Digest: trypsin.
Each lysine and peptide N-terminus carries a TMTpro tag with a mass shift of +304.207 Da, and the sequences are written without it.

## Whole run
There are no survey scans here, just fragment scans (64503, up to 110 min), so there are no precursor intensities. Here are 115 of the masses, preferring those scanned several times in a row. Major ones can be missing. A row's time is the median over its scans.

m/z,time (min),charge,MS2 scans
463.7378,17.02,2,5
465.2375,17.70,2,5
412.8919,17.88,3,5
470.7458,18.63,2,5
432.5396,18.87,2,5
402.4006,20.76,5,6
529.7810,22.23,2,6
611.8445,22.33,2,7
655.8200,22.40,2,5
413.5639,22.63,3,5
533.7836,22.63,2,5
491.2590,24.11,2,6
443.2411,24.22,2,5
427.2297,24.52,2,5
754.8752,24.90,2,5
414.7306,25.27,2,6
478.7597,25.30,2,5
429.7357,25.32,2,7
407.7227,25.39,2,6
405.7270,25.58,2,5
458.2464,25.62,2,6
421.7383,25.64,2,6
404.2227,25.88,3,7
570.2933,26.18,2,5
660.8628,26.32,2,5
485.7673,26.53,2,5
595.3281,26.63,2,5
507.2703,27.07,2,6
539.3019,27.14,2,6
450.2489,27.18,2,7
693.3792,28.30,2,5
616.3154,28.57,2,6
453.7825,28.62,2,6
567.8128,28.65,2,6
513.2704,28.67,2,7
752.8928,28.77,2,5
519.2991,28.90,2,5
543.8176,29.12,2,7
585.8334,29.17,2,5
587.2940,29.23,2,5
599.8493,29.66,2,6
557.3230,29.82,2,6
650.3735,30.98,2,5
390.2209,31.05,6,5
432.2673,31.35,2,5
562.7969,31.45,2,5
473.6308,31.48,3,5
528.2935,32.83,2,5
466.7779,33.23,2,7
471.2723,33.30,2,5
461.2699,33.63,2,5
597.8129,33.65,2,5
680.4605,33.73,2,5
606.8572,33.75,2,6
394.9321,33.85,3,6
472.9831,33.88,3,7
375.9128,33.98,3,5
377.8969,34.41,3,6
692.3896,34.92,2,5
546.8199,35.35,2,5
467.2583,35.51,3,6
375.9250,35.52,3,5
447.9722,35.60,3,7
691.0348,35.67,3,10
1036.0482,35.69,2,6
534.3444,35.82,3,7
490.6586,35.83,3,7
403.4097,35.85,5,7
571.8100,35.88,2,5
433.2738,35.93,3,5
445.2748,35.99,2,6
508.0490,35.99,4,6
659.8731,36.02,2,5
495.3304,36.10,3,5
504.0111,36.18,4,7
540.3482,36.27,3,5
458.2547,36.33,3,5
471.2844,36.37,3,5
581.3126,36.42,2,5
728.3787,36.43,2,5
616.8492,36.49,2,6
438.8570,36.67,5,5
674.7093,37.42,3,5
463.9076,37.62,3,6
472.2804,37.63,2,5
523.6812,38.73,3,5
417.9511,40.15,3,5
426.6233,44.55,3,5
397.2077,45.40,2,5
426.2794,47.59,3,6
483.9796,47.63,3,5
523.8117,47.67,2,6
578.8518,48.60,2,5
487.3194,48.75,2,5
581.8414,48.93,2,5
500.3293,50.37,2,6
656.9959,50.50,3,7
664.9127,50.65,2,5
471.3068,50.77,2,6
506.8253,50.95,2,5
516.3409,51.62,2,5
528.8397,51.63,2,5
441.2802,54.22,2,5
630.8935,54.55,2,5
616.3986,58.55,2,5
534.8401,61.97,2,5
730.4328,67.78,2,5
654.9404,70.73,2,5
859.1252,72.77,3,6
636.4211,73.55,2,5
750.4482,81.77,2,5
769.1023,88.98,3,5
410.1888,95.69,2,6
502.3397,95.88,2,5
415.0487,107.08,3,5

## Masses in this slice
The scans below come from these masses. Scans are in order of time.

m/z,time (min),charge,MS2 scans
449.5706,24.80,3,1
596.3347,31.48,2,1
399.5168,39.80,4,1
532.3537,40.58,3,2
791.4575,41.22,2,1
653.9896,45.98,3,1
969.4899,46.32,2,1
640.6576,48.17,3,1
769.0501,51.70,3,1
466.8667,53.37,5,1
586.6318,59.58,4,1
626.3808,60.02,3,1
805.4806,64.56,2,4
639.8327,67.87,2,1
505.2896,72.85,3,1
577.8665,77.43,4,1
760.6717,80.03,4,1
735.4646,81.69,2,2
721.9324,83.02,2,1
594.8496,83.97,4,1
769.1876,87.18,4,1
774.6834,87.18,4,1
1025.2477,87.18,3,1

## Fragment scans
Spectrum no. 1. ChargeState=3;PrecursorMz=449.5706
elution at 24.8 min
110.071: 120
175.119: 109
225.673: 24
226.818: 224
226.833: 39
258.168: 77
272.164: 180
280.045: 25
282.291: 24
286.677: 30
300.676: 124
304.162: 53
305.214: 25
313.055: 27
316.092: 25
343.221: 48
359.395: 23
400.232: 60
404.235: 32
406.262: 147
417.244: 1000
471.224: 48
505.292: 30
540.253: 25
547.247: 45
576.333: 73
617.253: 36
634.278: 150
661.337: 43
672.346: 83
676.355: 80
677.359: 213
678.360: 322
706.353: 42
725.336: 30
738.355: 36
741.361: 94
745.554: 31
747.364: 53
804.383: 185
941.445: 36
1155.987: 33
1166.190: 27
Possible sequences:
- THGLSNEER (0.99)
Annotation:
ion	m/z
y7	804.383
b2^2	272.164
y5	634.278
b1	406.262
b3^2	300.676
imm H	110.071
y1	175.119
y6	747.364
y2	304.162
y8^2	471.224
y4	547.247
y5-NH3	617.253
y8	941.445
whole tag	305.214

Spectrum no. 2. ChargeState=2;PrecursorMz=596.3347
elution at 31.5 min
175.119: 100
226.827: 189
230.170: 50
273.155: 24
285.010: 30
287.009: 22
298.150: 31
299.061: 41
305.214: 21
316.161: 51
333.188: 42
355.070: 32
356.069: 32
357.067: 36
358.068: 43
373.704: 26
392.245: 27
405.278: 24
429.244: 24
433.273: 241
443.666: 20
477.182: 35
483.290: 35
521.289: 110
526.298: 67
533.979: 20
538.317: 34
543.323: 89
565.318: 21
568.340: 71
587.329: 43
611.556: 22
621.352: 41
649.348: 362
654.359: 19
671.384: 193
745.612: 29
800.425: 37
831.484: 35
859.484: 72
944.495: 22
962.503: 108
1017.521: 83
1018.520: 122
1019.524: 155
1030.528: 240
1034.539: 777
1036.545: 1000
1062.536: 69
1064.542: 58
Possible sequences:
- SEQPIGTR (0.99)
Annotation:
ion	m/z
b3	649.348
y6	671.384
b2	521.289
y1	175.119
y5	543.323
b5	859.484
y5-NH3	526.298
y3-NH3	316.161
precursor-H2O^2	587.329
y3	333.188
a3	621.352
y7	800.425
a5	831.484
b1	392.245
y4-NH3	429.244
whole tag	305.214
y6-NH3	654.359

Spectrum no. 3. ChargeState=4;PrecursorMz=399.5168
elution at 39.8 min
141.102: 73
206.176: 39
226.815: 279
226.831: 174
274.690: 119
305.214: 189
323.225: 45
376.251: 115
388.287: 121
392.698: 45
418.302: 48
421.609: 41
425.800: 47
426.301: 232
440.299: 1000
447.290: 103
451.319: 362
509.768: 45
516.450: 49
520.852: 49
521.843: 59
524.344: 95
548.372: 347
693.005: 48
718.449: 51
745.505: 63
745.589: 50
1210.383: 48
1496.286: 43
Possible sequences:
- AAKPAPK (0.98)
Annotation:
ion	m/z
b3^2	440.299
y1	451.319
y2	548.372
whole tag	305.214
y2^2	274.690
b1	376.251
b2	447.290
b5^2	524.344

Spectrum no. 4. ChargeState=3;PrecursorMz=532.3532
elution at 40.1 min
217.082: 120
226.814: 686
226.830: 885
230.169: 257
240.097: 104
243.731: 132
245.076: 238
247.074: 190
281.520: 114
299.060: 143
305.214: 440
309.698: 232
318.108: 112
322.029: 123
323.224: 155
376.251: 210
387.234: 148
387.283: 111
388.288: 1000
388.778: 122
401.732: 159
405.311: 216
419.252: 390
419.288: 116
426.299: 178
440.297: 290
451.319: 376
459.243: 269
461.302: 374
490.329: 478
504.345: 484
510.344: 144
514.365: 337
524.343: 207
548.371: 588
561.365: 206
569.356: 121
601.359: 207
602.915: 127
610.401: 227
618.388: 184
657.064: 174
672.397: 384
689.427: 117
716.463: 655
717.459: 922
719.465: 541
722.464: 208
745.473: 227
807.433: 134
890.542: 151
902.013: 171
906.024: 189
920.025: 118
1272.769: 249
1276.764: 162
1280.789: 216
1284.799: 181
Same neutral mass as scan 3, in a different charge state and at about the same time. Shared peaks include that scan's b1, b3^2, b5^2, y1 and y2.
Possible sequences:
- AAKPAPK (0.90)
Annotation:
ion	m/z
y4	716.463
y2	548.371
whole tag	305.214
y1	451.319
b3^2	440.297
y6^2	610.401
b1	376.251
b5^2	524.343
a2	419.288

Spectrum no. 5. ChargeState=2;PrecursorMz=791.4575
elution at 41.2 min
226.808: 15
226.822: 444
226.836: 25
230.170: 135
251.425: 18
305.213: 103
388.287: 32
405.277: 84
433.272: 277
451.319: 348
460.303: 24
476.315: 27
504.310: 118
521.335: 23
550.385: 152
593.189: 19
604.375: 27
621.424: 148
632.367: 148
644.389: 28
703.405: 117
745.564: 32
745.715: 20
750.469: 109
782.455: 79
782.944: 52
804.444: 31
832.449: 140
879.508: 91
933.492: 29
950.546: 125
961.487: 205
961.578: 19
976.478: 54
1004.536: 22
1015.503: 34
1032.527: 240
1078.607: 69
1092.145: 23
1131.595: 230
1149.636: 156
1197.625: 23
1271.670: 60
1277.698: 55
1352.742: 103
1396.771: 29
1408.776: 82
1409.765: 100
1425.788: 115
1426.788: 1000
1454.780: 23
Possible sequences:
- QAQAEEAVK (0.99)
Annotation:
ion	m/z
y1	451.319
b1	433.272
b7	1032.527
b8	1131.595
b6	961.487
y8	1149.636
y2	550.385
b3	632.367
y3	621.424
b5	832.449
y6	950.546
b2	504.310
b4	703.405
y4	750.469
whole tag	305.213
y5	879.508
a1	405.277
precursor-H2O^2	782.455
y7	1078.607
precursor-NH3^2	782.944
b7-NH3	1015.503
a6	933.492
a2	476.315
a3	604.375
a7	1004.536

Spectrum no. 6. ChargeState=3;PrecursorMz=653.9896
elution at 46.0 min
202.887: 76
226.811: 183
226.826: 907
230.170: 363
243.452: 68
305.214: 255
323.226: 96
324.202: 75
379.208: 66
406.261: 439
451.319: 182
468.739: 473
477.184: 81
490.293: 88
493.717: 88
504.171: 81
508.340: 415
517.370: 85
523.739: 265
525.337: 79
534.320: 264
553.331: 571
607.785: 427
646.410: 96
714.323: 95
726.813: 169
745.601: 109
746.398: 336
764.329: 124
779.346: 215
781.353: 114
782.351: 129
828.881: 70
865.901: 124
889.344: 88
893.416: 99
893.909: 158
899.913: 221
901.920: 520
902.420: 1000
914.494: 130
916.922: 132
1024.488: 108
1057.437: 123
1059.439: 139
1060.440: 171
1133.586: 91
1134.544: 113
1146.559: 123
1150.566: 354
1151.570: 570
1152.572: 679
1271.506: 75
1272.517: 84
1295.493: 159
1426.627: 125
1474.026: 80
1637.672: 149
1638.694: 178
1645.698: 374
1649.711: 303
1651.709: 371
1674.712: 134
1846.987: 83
Possible sequences:
- TQPDYDYQDGK + a sodium ion in place of a proton (+21.982 Da) (site open) (0.90)
Annotation:
ion	m/z
y5^2	468.739
b1	406.261
y7^2	607.785
y2	508.340
b4	746.398
b2	534.320
whole tag	305.214
y1	451.319
y9	1426.627
b6	1024.488

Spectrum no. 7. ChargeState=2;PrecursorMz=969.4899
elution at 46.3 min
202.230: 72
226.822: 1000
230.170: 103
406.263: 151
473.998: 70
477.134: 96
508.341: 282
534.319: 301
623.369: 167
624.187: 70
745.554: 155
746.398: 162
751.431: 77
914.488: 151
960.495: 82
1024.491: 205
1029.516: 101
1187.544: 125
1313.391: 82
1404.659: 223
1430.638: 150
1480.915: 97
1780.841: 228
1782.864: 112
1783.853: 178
Relative to scan 6, the neutral mass is about 21.98 Da lighter. Recurring here: that scan's b1, b2, b4, b6 and y2. Shifted by that mass: that scan's y9 to 1404.659.
Possible sequences:
- TQPDYDYQDGK (0.99)
Annotation:
ion	m/z
b2	534.319
y2	508.341
y9	1404.659
b6	1024.491
y3	623.369
b4	746.398
b1	406.263
y5	914.488
b9	1430.638
b7	1187.544
y6	1029.516
precursor-H2O^2	960.495
y4	751.431

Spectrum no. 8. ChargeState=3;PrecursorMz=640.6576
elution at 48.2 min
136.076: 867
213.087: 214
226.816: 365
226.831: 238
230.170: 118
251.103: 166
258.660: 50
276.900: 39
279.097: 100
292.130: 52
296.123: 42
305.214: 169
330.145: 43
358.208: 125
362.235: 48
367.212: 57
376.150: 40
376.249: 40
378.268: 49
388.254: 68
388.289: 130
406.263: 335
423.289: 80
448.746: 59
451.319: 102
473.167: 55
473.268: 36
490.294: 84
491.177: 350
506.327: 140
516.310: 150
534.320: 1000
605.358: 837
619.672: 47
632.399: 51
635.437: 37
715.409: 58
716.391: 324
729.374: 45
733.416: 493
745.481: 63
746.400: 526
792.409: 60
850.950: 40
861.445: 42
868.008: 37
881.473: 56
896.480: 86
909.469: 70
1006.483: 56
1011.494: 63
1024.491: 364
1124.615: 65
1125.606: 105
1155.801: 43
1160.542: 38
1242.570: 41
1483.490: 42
Compared with scan 7, this peptide measures about 18.01 Da lighter. The peaks in common include scan 7's b1, b2, b4 and b6. Moved by the same mass: scan 7's y3 to 605.358, y4 to 733.416, y5 to 896.480.
Possible sequences:
- TQPDYDYQD(-18.01)GK (0.90)
Annotation:
ion	m/z
b2	534.320
imm Y	136.076
y3	605.358
b4	746.400
y4	733.416
b6	1024.491
internal PDYD	491.177
b1	406.263
y4-NH3	716.391
internal PD	213.087
whole tag	305.214
internal DY-CO	251.103
b2-H2O	516.310
a2	506.327
y4-H2O^2	358.208
y1	451.319
internal DY	279.097
y5	896.480
b5	909.469
y5^2	448.746
y4-H2O	715.409
y4^2	367.212
b6-H2O	1006.483
a5	881.473
internal YQ	292.130
a1	378.268
b4-NH3	729.374
internal PDY	376.150

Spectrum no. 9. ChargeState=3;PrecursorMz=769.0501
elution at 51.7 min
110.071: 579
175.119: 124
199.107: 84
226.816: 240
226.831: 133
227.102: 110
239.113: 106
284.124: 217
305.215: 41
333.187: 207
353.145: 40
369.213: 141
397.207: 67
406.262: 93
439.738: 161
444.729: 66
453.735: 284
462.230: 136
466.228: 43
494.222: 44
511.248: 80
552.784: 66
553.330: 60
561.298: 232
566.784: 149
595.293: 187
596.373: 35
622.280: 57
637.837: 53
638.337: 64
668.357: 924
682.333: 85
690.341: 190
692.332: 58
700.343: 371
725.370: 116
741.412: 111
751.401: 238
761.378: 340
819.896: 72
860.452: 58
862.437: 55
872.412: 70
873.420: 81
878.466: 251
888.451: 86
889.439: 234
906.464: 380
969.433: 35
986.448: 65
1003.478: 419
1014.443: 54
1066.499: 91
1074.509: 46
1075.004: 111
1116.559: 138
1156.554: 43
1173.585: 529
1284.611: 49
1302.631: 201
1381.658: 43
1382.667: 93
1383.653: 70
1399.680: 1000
Possible sequences:
- TFDTHPEGLNQAEVESAR (0.99)
Annotation:
ion	m/z
y13	1399.680
b3	668.357
imm H	110.071
y11	1173.585
y9	1003.478
b5	906.464
y13^2	700.343
y7	761.378
b5^2	453.735
a5	878.466
b4-H2O	751.401
y8	889.439
y5	561.298
internal PEG	284.124
y3	333.187
y12	1302.631
y6	690.341
b8^2	595.293
b7^2	566.784
y10	1116.559
y4	462.230
y1	175.119
internal PE	227.102
internal TH	239.113
b1	406.262
b5-H2O	888.451
internal PE-CO	199.107
internal PEGLN	511.248
y8-NH3	872.412
internal PEGL	397.207
b5-H2O^2	444.729
y9-NH3	986.448
b2	553.330
y12-H2O	1284.611
y13-H2O	1381.658
y11-NH3	1156.554
whole tag	305.215

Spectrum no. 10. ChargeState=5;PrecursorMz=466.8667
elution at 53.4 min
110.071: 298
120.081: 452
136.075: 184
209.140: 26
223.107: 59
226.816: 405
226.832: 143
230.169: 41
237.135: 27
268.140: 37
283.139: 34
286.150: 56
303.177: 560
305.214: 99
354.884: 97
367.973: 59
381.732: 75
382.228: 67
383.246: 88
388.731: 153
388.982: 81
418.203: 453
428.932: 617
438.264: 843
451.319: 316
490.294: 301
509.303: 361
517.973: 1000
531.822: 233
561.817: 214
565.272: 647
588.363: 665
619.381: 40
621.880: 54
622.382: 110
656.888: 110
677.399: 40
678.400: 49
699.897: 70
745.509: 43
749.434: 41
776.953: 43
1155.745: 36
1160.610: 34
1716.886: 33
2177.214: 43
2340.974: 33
Possible sequences:
- MKHGIHVGTPVFDGAR (0.90)
Annotation:
ion	m/z
b6^3	438.264
b5^2	588.363
y5	565.272
y3	303.177
y4	418.203
imm F	120.081
b8^3	490.294
imm H	110.071
b4^2	531.822
b6^2	656.888
whole tag	305.214
b4^3	354.884
y3-NH3	286.150
b9-NH3^2	776.953
y5^2	283.139
internal HV	237.135
internal HV-CO	209.140

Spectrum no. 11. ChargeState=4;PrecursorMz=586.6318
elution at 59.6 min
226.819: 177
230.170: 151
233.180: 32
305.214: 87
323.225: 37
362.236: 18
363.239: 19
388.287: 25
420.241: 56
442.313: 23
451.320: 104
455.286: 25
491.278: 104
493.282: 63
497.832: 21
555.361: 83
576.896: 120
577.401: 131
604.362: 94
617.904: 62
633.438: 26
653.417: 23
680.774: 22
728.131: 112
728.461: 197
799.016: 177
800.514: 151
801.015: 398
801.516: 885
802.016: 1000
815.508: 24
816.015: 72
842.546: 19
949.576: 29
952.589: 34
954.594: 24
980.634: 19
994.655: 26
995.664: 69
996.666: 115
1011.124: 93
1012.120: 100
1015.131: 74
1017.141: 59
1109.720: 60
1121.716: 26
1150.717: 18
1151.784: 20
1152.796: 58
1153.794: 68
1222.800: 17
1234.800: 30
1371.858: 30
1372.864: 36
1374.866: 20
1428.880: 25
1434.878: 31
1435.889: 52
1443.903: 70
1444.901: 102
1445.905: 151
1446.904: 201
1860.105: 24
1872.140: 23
Possible sequences:
- DKGIVLPEKK (0.90)
Annotation:
ion	m/z
y1	451.320
whole tag	305.214
y4^2	555.361
b6^2	617.904
y4	1109.720
b1	420.241
b6	1234.800
b5	1121.716
y3-H2O	994.655
b3^2	455.286
y2^2	442.313
y3-H2O^2	497.832
y5	1222.800

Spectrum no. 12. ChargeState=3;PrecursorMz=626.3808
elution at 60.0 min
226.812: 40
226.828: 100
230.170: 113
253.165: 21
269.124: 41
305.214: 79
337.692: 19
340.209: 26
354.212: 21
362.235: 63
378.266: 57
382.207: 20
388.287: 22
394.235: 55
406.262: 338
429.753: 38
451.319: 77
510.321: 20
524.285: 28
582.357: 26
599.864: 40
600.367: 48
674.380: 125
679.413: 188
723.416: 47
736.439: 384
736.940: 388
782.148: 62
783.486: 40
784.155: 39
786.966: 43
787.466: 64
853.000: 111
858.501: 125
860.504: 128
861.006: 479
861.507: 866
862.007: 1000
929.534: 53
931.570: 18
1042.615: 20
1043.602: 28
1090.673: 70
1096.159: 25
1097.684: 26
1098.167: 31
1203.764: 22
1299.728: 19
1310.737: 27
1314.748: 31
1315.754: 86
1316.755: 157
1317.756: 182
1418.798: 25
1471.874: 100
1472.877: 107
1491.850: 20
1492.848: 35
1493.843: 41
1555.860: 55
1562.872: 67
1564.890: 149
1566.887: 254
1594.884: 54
Possible sequences:
- TPGNIAAIRPMK (0.99)
Annotation:
ion	m/z
y11^2 iso1	736.940
y11^2	736.439
b1	406.262
y3	679.413
b4	674.380
b6	858.501
y11 iso1	1472.877
y11	1471.874
whole tag	305.214
y1	451.319
y7	1090.673
b5	787.466
a1	378.266
b7	929.534
b9^2 iso1	600.367
internal PGN	269.124
b9^2	599.864
internal PGNIAA	524.285
y3^2	340.209
y2	582.357
y8	1203.764
b8	1042.615
y6^2	510.321
internal PGNI	382.207
y5-NH3	931.570

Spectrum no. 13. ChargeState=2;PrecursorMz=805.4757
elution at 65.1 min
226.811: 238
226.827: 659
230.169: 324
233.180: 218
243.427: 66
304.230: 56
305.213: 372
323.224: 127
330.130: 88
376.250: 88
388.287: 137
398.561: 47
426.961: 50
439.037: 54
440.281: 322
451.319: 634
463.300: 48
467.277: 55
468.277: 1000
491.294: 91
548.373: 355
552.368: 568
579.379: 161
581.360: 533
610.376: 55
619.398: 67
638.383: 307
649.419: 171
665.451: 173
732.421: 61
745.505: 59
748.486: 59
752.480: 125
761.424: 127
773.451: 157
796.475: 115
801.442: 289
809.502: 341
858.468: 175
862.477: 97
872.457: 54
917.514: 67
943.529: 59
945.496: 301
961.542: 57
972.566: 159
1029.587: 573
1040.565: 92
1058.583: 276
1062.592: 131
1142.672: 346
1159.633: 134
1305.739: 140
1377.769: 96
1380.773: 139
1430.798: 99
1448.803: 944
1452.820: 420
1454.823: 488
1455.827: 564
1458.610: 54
Possible sequences:
- YIGYGSITK (0.99)
Annotation:
ion	m/z
b1	468.277
y1	451.319
y7	1029.587
y2	552.368
b2	581.360
whole tag	305.213
y8	1142.672
y5	809.502
a1	440.281
b3	638.383
b6	945.496
b4	801.442
b7	1058.583
b5	858.468
y3	665.451
y6	972.566
a4	773.451
b8	1159.633
y4	752.480
precursor-H2O^2	796.475
b7-H2O	1040.565
Likely also present: WNGVTVTPK (2+, m/z 805.48): y2 548.373, y3 649.419, y4 748.486, b4 761.424, b5 862.477, b6 961.542, b7 1062.592

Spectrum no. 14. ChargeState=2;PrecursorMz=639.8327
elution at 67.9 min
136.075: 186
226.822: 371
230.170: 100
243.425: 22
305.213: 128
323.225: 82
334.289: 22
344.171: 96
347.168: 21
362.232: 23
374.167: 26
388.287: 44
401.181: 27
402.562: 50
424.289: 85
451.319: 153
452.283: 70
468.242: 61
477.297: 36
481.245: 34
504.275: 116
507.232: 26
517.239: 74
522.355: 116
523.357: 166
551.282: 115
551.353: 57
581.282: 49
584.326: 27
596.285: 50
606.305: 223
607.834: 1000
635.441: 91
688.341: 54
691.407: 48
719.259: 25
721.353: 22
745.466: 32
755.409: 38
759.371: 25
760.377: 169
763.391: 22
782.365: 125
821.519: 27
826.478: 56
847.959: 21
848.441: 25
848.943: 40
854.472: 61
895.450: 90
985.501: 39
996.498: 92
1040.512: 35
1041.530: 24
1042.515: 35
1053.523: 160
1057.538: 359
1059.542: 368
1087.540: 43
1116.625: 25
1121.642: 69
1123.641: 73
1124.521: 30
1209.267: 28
Possible sequences:
- FVM(+15.99)GYWR (0.90)
Annotation:
ion	m/z
precursor-CH4SO^2	607.834
imm Y	136.075
a2	523.357
whole tag	305.213
y2-NH3	344.171
a1	424.289
b1	452.283
b5-CH4SO	854.472
b2	551.353
y4	581.282
b4-CH4SO	691.407
b4	755.409
y3-NH3	507.232
y6-CH4SO	763.391

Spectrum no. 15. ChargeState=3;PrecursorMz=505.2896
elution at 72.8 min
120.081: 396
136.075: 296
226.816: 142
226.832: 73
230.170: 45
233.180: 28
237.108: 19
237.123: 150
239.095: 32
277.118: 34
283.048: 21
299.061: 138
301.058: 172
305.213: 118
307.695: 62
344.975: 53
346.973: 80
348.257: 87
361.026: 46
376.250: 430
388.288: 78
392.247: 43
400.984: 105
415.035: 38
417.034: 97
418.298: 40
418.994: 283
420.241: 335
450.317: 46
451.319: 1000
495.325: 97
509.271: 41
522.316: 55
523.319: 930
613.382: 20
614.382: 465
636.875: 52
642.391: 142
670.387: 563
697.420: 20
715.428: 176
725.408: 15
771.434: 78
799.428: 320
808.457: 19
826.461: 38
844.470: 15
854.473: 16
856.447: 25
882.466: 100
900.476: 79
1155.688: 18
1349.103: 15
Possible sequences:
- AFFETYK (0.99)
Annotation:
ion	m/z
y1	451.319
b2	523.319
b3	670.387
y2	614.382
b1	376.250
imm F	120.081
b4	799.428
imm Y	136.075
y3	715.428
a3	642.391
whole tag	305.213
b5-H2O	882.466
a2	495.325
a1	348.257
b5	900.476
a4	771.434
y2^2	307.695
y4-H2O	826.461
internal FE	277.118
y3-H2O	697.420
y4	844.470

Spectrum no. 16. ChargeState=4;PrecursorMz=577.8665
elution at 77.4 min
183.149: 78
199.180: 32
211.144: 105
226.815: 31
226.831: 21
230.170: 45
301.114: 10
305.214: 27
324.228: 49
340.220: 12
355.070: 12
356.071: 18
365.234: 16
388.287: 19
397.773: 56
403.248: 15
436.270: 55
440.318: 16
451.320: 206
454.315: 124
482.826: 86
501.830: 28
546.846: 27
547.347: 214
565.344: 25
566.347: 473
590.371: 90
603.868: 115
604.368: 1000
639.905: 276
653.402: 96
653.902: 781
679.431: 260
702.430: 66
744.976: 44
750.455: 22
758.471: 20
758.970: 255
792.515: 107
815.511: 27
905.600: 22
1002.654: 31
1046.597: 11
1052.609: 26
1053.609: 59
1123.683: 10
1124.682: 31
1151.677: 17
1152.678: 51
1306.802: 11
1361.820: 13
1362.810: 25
Possible sequences:
- GKLGENVPLLIDK (0.99)
Annotation:
ion	m/z
b6^2	604.368
b7^2	653.902
y2	566.347
y3	679.431
b9^2	758.970
b5^2	547.347
y1	451.320
b3^2	454.315
y4	792.515
internal PL	211.144
b4^2	482.826
internal PL-CO	183.149
b8^2	702.430
b2^2	397.773
internal PLL	324.228
y6	1002.654
y6^2	501.830
b10^2	815.511
whole tag	305.214
y5	905.600
b9-NH3^2	750.455
y3^2	340.220
b7	1306.802
internal GEN	301.114

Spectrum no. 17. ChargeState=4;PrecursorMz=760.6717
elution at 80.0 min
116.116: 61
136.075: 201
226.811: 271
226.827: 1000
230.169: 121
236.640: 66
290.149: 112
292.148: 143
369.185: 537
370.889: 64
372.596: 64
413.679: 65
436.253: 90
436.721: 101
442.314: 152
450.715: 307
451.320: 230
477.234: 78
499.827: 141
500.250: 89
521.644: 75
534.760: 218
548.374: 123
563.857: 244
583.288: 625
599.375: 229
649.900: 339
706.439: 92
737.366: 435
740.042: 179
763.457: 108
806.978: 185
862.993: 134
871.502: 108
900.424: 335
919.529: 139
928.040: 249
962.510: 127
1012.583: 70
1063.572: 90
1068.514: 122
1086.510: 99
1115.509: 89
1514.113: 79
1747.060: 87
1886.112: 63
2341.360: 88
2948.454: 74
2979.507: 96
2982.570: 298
Possible sequences:
- MM(+15.99)PGYVSVLESNLTAQDKK (0.98)
Annotation:
ion	m/z
b2	583.288
b4	737.366
y6^2	649.900
b5	900.424
y11^2	928.040
y4^2	563.857
y1	451.320
y5^2	599.375
imm Y	136.075
y9^2	806.978
y2^2	442.314
y3^2	499.827
y11-NH3^2	919.529
y10-NH3^2	862.993
b7-H2O	1068.514
y8^2	763.457
y10^2	871.502
y7^2	706.439
b1	436.253
y13-NH3^2	1012.583

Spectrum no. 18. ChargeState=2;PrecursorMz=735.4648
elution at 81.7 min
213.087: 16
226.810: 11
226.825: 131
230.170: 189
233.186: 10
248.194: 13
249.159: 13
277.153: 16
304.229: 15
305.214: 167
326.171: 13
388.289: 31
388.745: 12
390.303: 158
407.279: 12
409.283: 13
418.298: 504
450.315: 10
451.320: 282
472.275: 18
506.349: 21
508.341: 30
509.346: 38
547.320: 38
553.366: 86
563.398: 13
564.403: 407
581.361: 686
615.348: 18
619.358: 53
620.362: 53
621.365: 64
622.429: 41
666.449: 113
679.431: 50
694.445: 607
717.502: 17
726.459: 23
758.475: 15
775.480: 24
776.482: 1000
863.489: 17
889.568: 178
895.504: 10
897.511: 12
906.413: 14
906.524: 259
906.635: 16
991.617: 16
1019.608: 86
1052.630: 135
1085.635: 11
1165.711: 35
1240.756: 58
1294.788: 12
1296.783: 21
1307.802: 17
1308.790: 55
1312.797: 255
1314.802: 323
Possible sequences:
- LYLPDIK (0.99)
Annotation:
ion	m/z
y4	776.482
b2	581.361
b3	694.445
b1	418.298
y2	564.403
y1	451.320
b5	906.524
y5	889.568
whole tag	305.214
a1	390.303
y6	1052.630
a3	666.449
a2	553.366
b6	1019.608
y3	679.431
precursor-H2O^2	726.459
a6	991.617
internal YL	277.153
internal PD	213.087
y4-H2O	758.475
internal LPD	326.171
internal YL-CO	249.159
y4^2	388.745

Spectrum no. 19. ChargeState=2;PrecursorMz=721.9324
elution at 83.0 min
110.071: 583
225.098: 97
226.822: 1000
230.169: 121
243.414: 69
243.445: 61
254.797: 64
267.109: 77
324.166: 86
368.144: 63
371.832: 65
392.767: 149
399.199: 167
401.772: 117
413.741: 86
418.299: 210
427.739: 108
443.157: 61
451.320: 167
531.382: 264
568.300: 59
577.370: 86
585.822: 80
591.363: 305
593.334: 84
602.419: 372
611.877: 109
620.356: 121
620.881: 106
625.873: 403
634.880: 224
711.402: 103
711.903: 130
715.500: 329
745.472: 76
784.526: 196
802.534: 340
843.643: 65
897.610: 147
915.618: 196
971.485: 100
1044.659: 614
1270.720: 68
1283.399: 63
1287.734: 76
Possible sequences:
- LLAISLEHSVG (0.99)
Annotation:
ion	m/z
b7	1044.659
imm H	110.071
b9-H2O^2	625.873
b3	602.419
b5	802.534
b4	715.500
b8^2	591.363
b2	531.382
b9^2	634.880
b1	418.299
b5-H2O	784.526
b6	915.618
y4	399.199
b6-H2O	897.610
internal HS	225.098
internal HSV	324.166
internal EH	267.109

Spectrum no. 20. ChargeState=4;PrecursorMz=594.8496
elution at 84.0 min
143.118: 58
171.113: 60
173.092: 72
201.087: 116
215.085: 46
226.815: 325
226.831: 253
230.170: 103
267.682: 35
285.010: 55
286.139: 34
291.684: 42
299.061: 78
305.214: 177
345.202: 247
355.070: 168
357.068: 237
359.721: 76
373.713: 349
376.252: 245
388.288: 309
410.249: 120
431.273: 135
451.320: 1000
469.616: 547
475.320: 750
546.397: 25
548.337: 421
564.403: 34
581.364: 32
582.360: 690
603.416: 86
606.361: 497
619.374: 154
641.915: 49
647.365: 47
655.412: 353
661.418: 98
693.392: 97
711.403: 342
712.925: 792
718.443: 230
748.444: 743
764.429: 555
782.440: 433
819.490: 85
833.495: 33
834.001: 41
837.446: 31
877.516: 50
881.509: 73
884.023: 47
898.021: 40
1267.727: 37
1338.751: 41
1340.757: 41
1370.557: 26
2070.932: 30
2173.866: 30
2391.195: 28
Possible sequences:
- AVMTGLKDAVAEMK (0.99)
Annotation:
ion	m/z
y1	451.320
b8^2	712.925
b2	475.320
b9^2	748.444
y2	582.360
b5	764.429
b3	606.361
y4	782.440
internal KD	548.337
b7^2	655.412
y3	711.403
b1	376.252
internal GLKD	718.443
whole tag	305.214
internal KDA	619.374
internal AE	201.087
internal LKD	661.418
y3-H2O	693.392
internal GLK	603.416
y5	881.509
internal AE-CO	173.092
internal GL	171.113
internal GL-CO	143.118
b6	877.516
y2^2	291.684
b11^2 iso1	834.001
b12^2	898.021
internal DAV	286.139
b11^2	833.495
internal LK	546.397

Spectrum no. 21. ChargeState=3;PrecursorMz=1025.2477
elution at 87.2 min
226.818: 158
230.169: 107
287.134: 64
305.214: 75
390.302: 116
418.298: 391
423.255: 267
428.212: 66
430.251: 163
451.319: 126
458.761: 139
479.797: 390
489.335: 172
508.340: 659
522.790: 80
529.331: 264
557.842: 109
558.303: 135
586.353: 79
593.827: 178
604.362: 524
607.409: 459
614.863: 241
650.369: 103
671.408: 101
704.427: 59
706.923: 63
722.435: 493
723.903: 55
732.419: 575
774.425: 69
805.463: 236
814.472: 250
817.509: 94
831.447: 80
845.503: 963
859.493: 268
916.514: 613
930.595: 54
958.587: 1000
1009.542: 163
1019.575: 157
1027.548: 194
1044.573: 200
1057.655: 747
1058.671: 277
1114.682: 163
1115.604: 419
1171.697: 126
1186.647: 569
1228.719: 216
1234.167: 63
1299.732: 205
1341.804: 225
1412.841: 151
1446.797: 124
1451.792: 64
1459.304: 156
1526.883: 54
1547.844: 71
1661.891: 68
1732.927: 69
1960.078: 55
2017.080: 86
Possible sequences:
- IADQLIVGGGIANTFIAAQGHDVGK (0.99)
Annotation:
ion	m/z
b6	958.587
b5	845.503
b7	1057.655
y2	508.340
y6	916.514
b4	732.419
y9	1186.647
b3	604.362
y4	722.435
y3	607.409
y8	1115.604
b1	418.298
y5	859.493
b11	1341.804
b10	1228.719
y10	1299.732
y7	1044.573
y7-NH3	1027.548
y9^2	593.827
b2	489.335
b8	1114.682
y5^2	430.251
precursor-NH3^3	1019.575
b12	1412.841
y6^2	458.761
y8^2	558.303
b9	1171.697
y1	451.319
y11	1446.797
a1	390.302
y10^2	650.369
a5	817.509
y18	2017.080
y13^2	831.447
y7^2	522.790
b3-H2O	586.353
whole tag	305.214
y12	1547.844
y12^2	774.425
y14	1732.927
y13	1661.891
internal ADQL	428.212
internal ANT	287.134
b22^2	1234.167
y4-H2O	704.427
y11^2	723.903
a6	930.595
b13	1526.883

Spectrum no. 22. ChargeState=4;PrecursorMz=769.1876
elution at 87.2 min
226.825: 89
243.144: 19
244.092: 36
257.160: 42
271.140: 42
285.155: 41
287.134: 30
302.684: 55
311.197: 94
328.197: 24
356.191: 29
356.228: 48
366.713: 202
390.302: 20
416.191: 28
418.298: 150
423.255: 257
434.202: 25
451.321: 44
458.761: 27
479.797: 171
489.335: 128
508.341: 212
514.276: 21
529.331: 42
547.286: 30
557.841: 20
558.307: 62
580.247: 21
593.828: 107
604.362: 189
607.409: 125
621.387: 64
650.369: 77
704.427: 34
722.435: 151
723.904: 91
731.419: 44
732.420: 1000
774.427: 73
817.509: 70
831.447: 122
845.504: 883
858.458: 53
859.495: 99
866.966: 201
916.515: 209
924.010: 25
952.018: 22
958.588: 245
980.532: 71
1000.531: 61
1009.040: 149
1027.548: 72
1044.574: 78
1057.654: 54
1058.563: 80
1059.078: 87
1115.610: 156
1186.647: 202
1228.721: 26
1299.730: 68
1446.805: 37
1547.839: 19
Same neutral mass as scan 21, at another charge and at about the same time. The peaks in common include that scan's y9^2, y10, y10^2, y11, y11^2, y12, y12^2 and y13^2.
Possible sequences:
- IADQLIVGGGIANTFIAAQGHDVGK (0.99)
Annotation:
ion	m/z
b4	732.420
b5	845.504
b6	958.588
y2	508.341
y6	916.515
y9	1186.647
y14^2	866.966
b3	604.362
y8	1115.610
y4	722.435
b1	418.298
y18^2	1009.040
b2	489.335
y3	607.409
y13^2	831.447
y9^2	593.828
y5	859.495
y11^2	723.904
y7	1044.574
y10^2	650.369
y12^2	774.427
y7-NH3	1027.548
y17^2	980.532
a5	817.509
y10	1299.730
y8^2	558.307
y18-NH3^2	1000.531
b7	1057.654
y14-NH3^2	858.458
y1	451.321
internal AAQ	271.140
internal GGGI	285.155
y11	1446.805
internal DQ	244.092
y4-H2O	704.427
internal ANT	287.134
internal GIAN	356.191
y6^2	458.761
b10	1228.721
internal ANTF	434.202
y16^2	952.018
y7-NH3^2	514.276
a1	390.302
y12	1547.839

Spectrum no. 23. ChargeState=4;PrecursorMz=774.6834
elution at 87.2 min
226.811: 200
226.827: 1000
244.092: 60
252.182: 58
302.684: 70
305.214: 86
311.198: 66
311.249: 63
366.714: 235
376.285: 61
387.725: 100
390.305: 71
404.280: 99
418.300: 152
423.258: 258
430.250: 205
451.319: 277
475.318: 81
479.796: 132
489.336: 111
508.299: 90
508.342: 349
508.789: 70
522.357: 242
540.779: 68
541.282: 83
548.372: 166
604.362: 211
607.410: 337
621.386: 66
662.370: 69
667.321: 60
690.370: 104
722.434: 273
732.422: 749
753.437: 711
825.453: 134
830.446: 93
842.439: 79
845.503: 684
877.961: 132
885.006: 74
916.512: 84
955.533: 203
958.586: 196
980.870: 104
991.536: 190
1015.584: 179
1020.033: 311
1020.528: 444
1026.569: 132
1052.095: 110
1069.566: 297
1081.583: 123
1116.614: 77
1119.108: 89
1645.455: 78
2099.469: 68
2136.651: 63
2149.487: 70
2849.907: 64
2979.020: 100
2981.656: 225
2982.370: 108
Possible sequences: no peptide assigned

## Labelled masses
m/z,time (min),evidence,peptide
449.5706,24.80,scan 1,THGLSNEER
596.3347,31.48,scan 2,SEQPIGTR
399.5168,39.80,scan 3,AAKPAPK
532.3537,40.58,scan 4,AAKPAPK
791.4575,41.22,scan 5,QAQAEEAVK
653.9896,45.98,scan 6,TQPDYDYQDGK with a sodium ion in place of a proton (+21.982 Da) (unlocalised)
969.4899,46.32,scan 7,TQPDYDYQDGK
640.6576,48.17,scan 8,TQPDYDYQD(-18.01)GK
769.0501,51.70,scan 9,TFDTHPEGLNQAEVESAR
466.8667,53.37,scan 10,MKHGIHVGTPVFDGAR
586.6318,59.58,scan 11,DKGIVLPEKK
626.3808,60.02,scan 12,TPGNIAAIRPMK
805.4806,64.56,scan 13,YIGYGSITK
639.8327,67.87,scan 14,FVM(+15.99)GYWR
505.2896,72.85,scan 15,AFFETYK
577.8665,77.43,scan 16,GKLGENVPLLIDK
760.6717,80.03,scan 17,MM(+15.99)PGYVSVLESNLTAQDKK
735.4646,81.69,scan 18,LYLPDIK
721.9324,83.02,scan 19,LLAISLEHSVG
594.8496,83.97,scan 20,AVMTGLKDAVAEMK
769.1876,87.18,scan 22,IADQLIVGGGIANTFIAAQGHDVGK
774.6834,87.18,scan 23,unknown
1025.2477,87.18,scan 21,IADQLIVGGGIANTFIAAQGHDVGK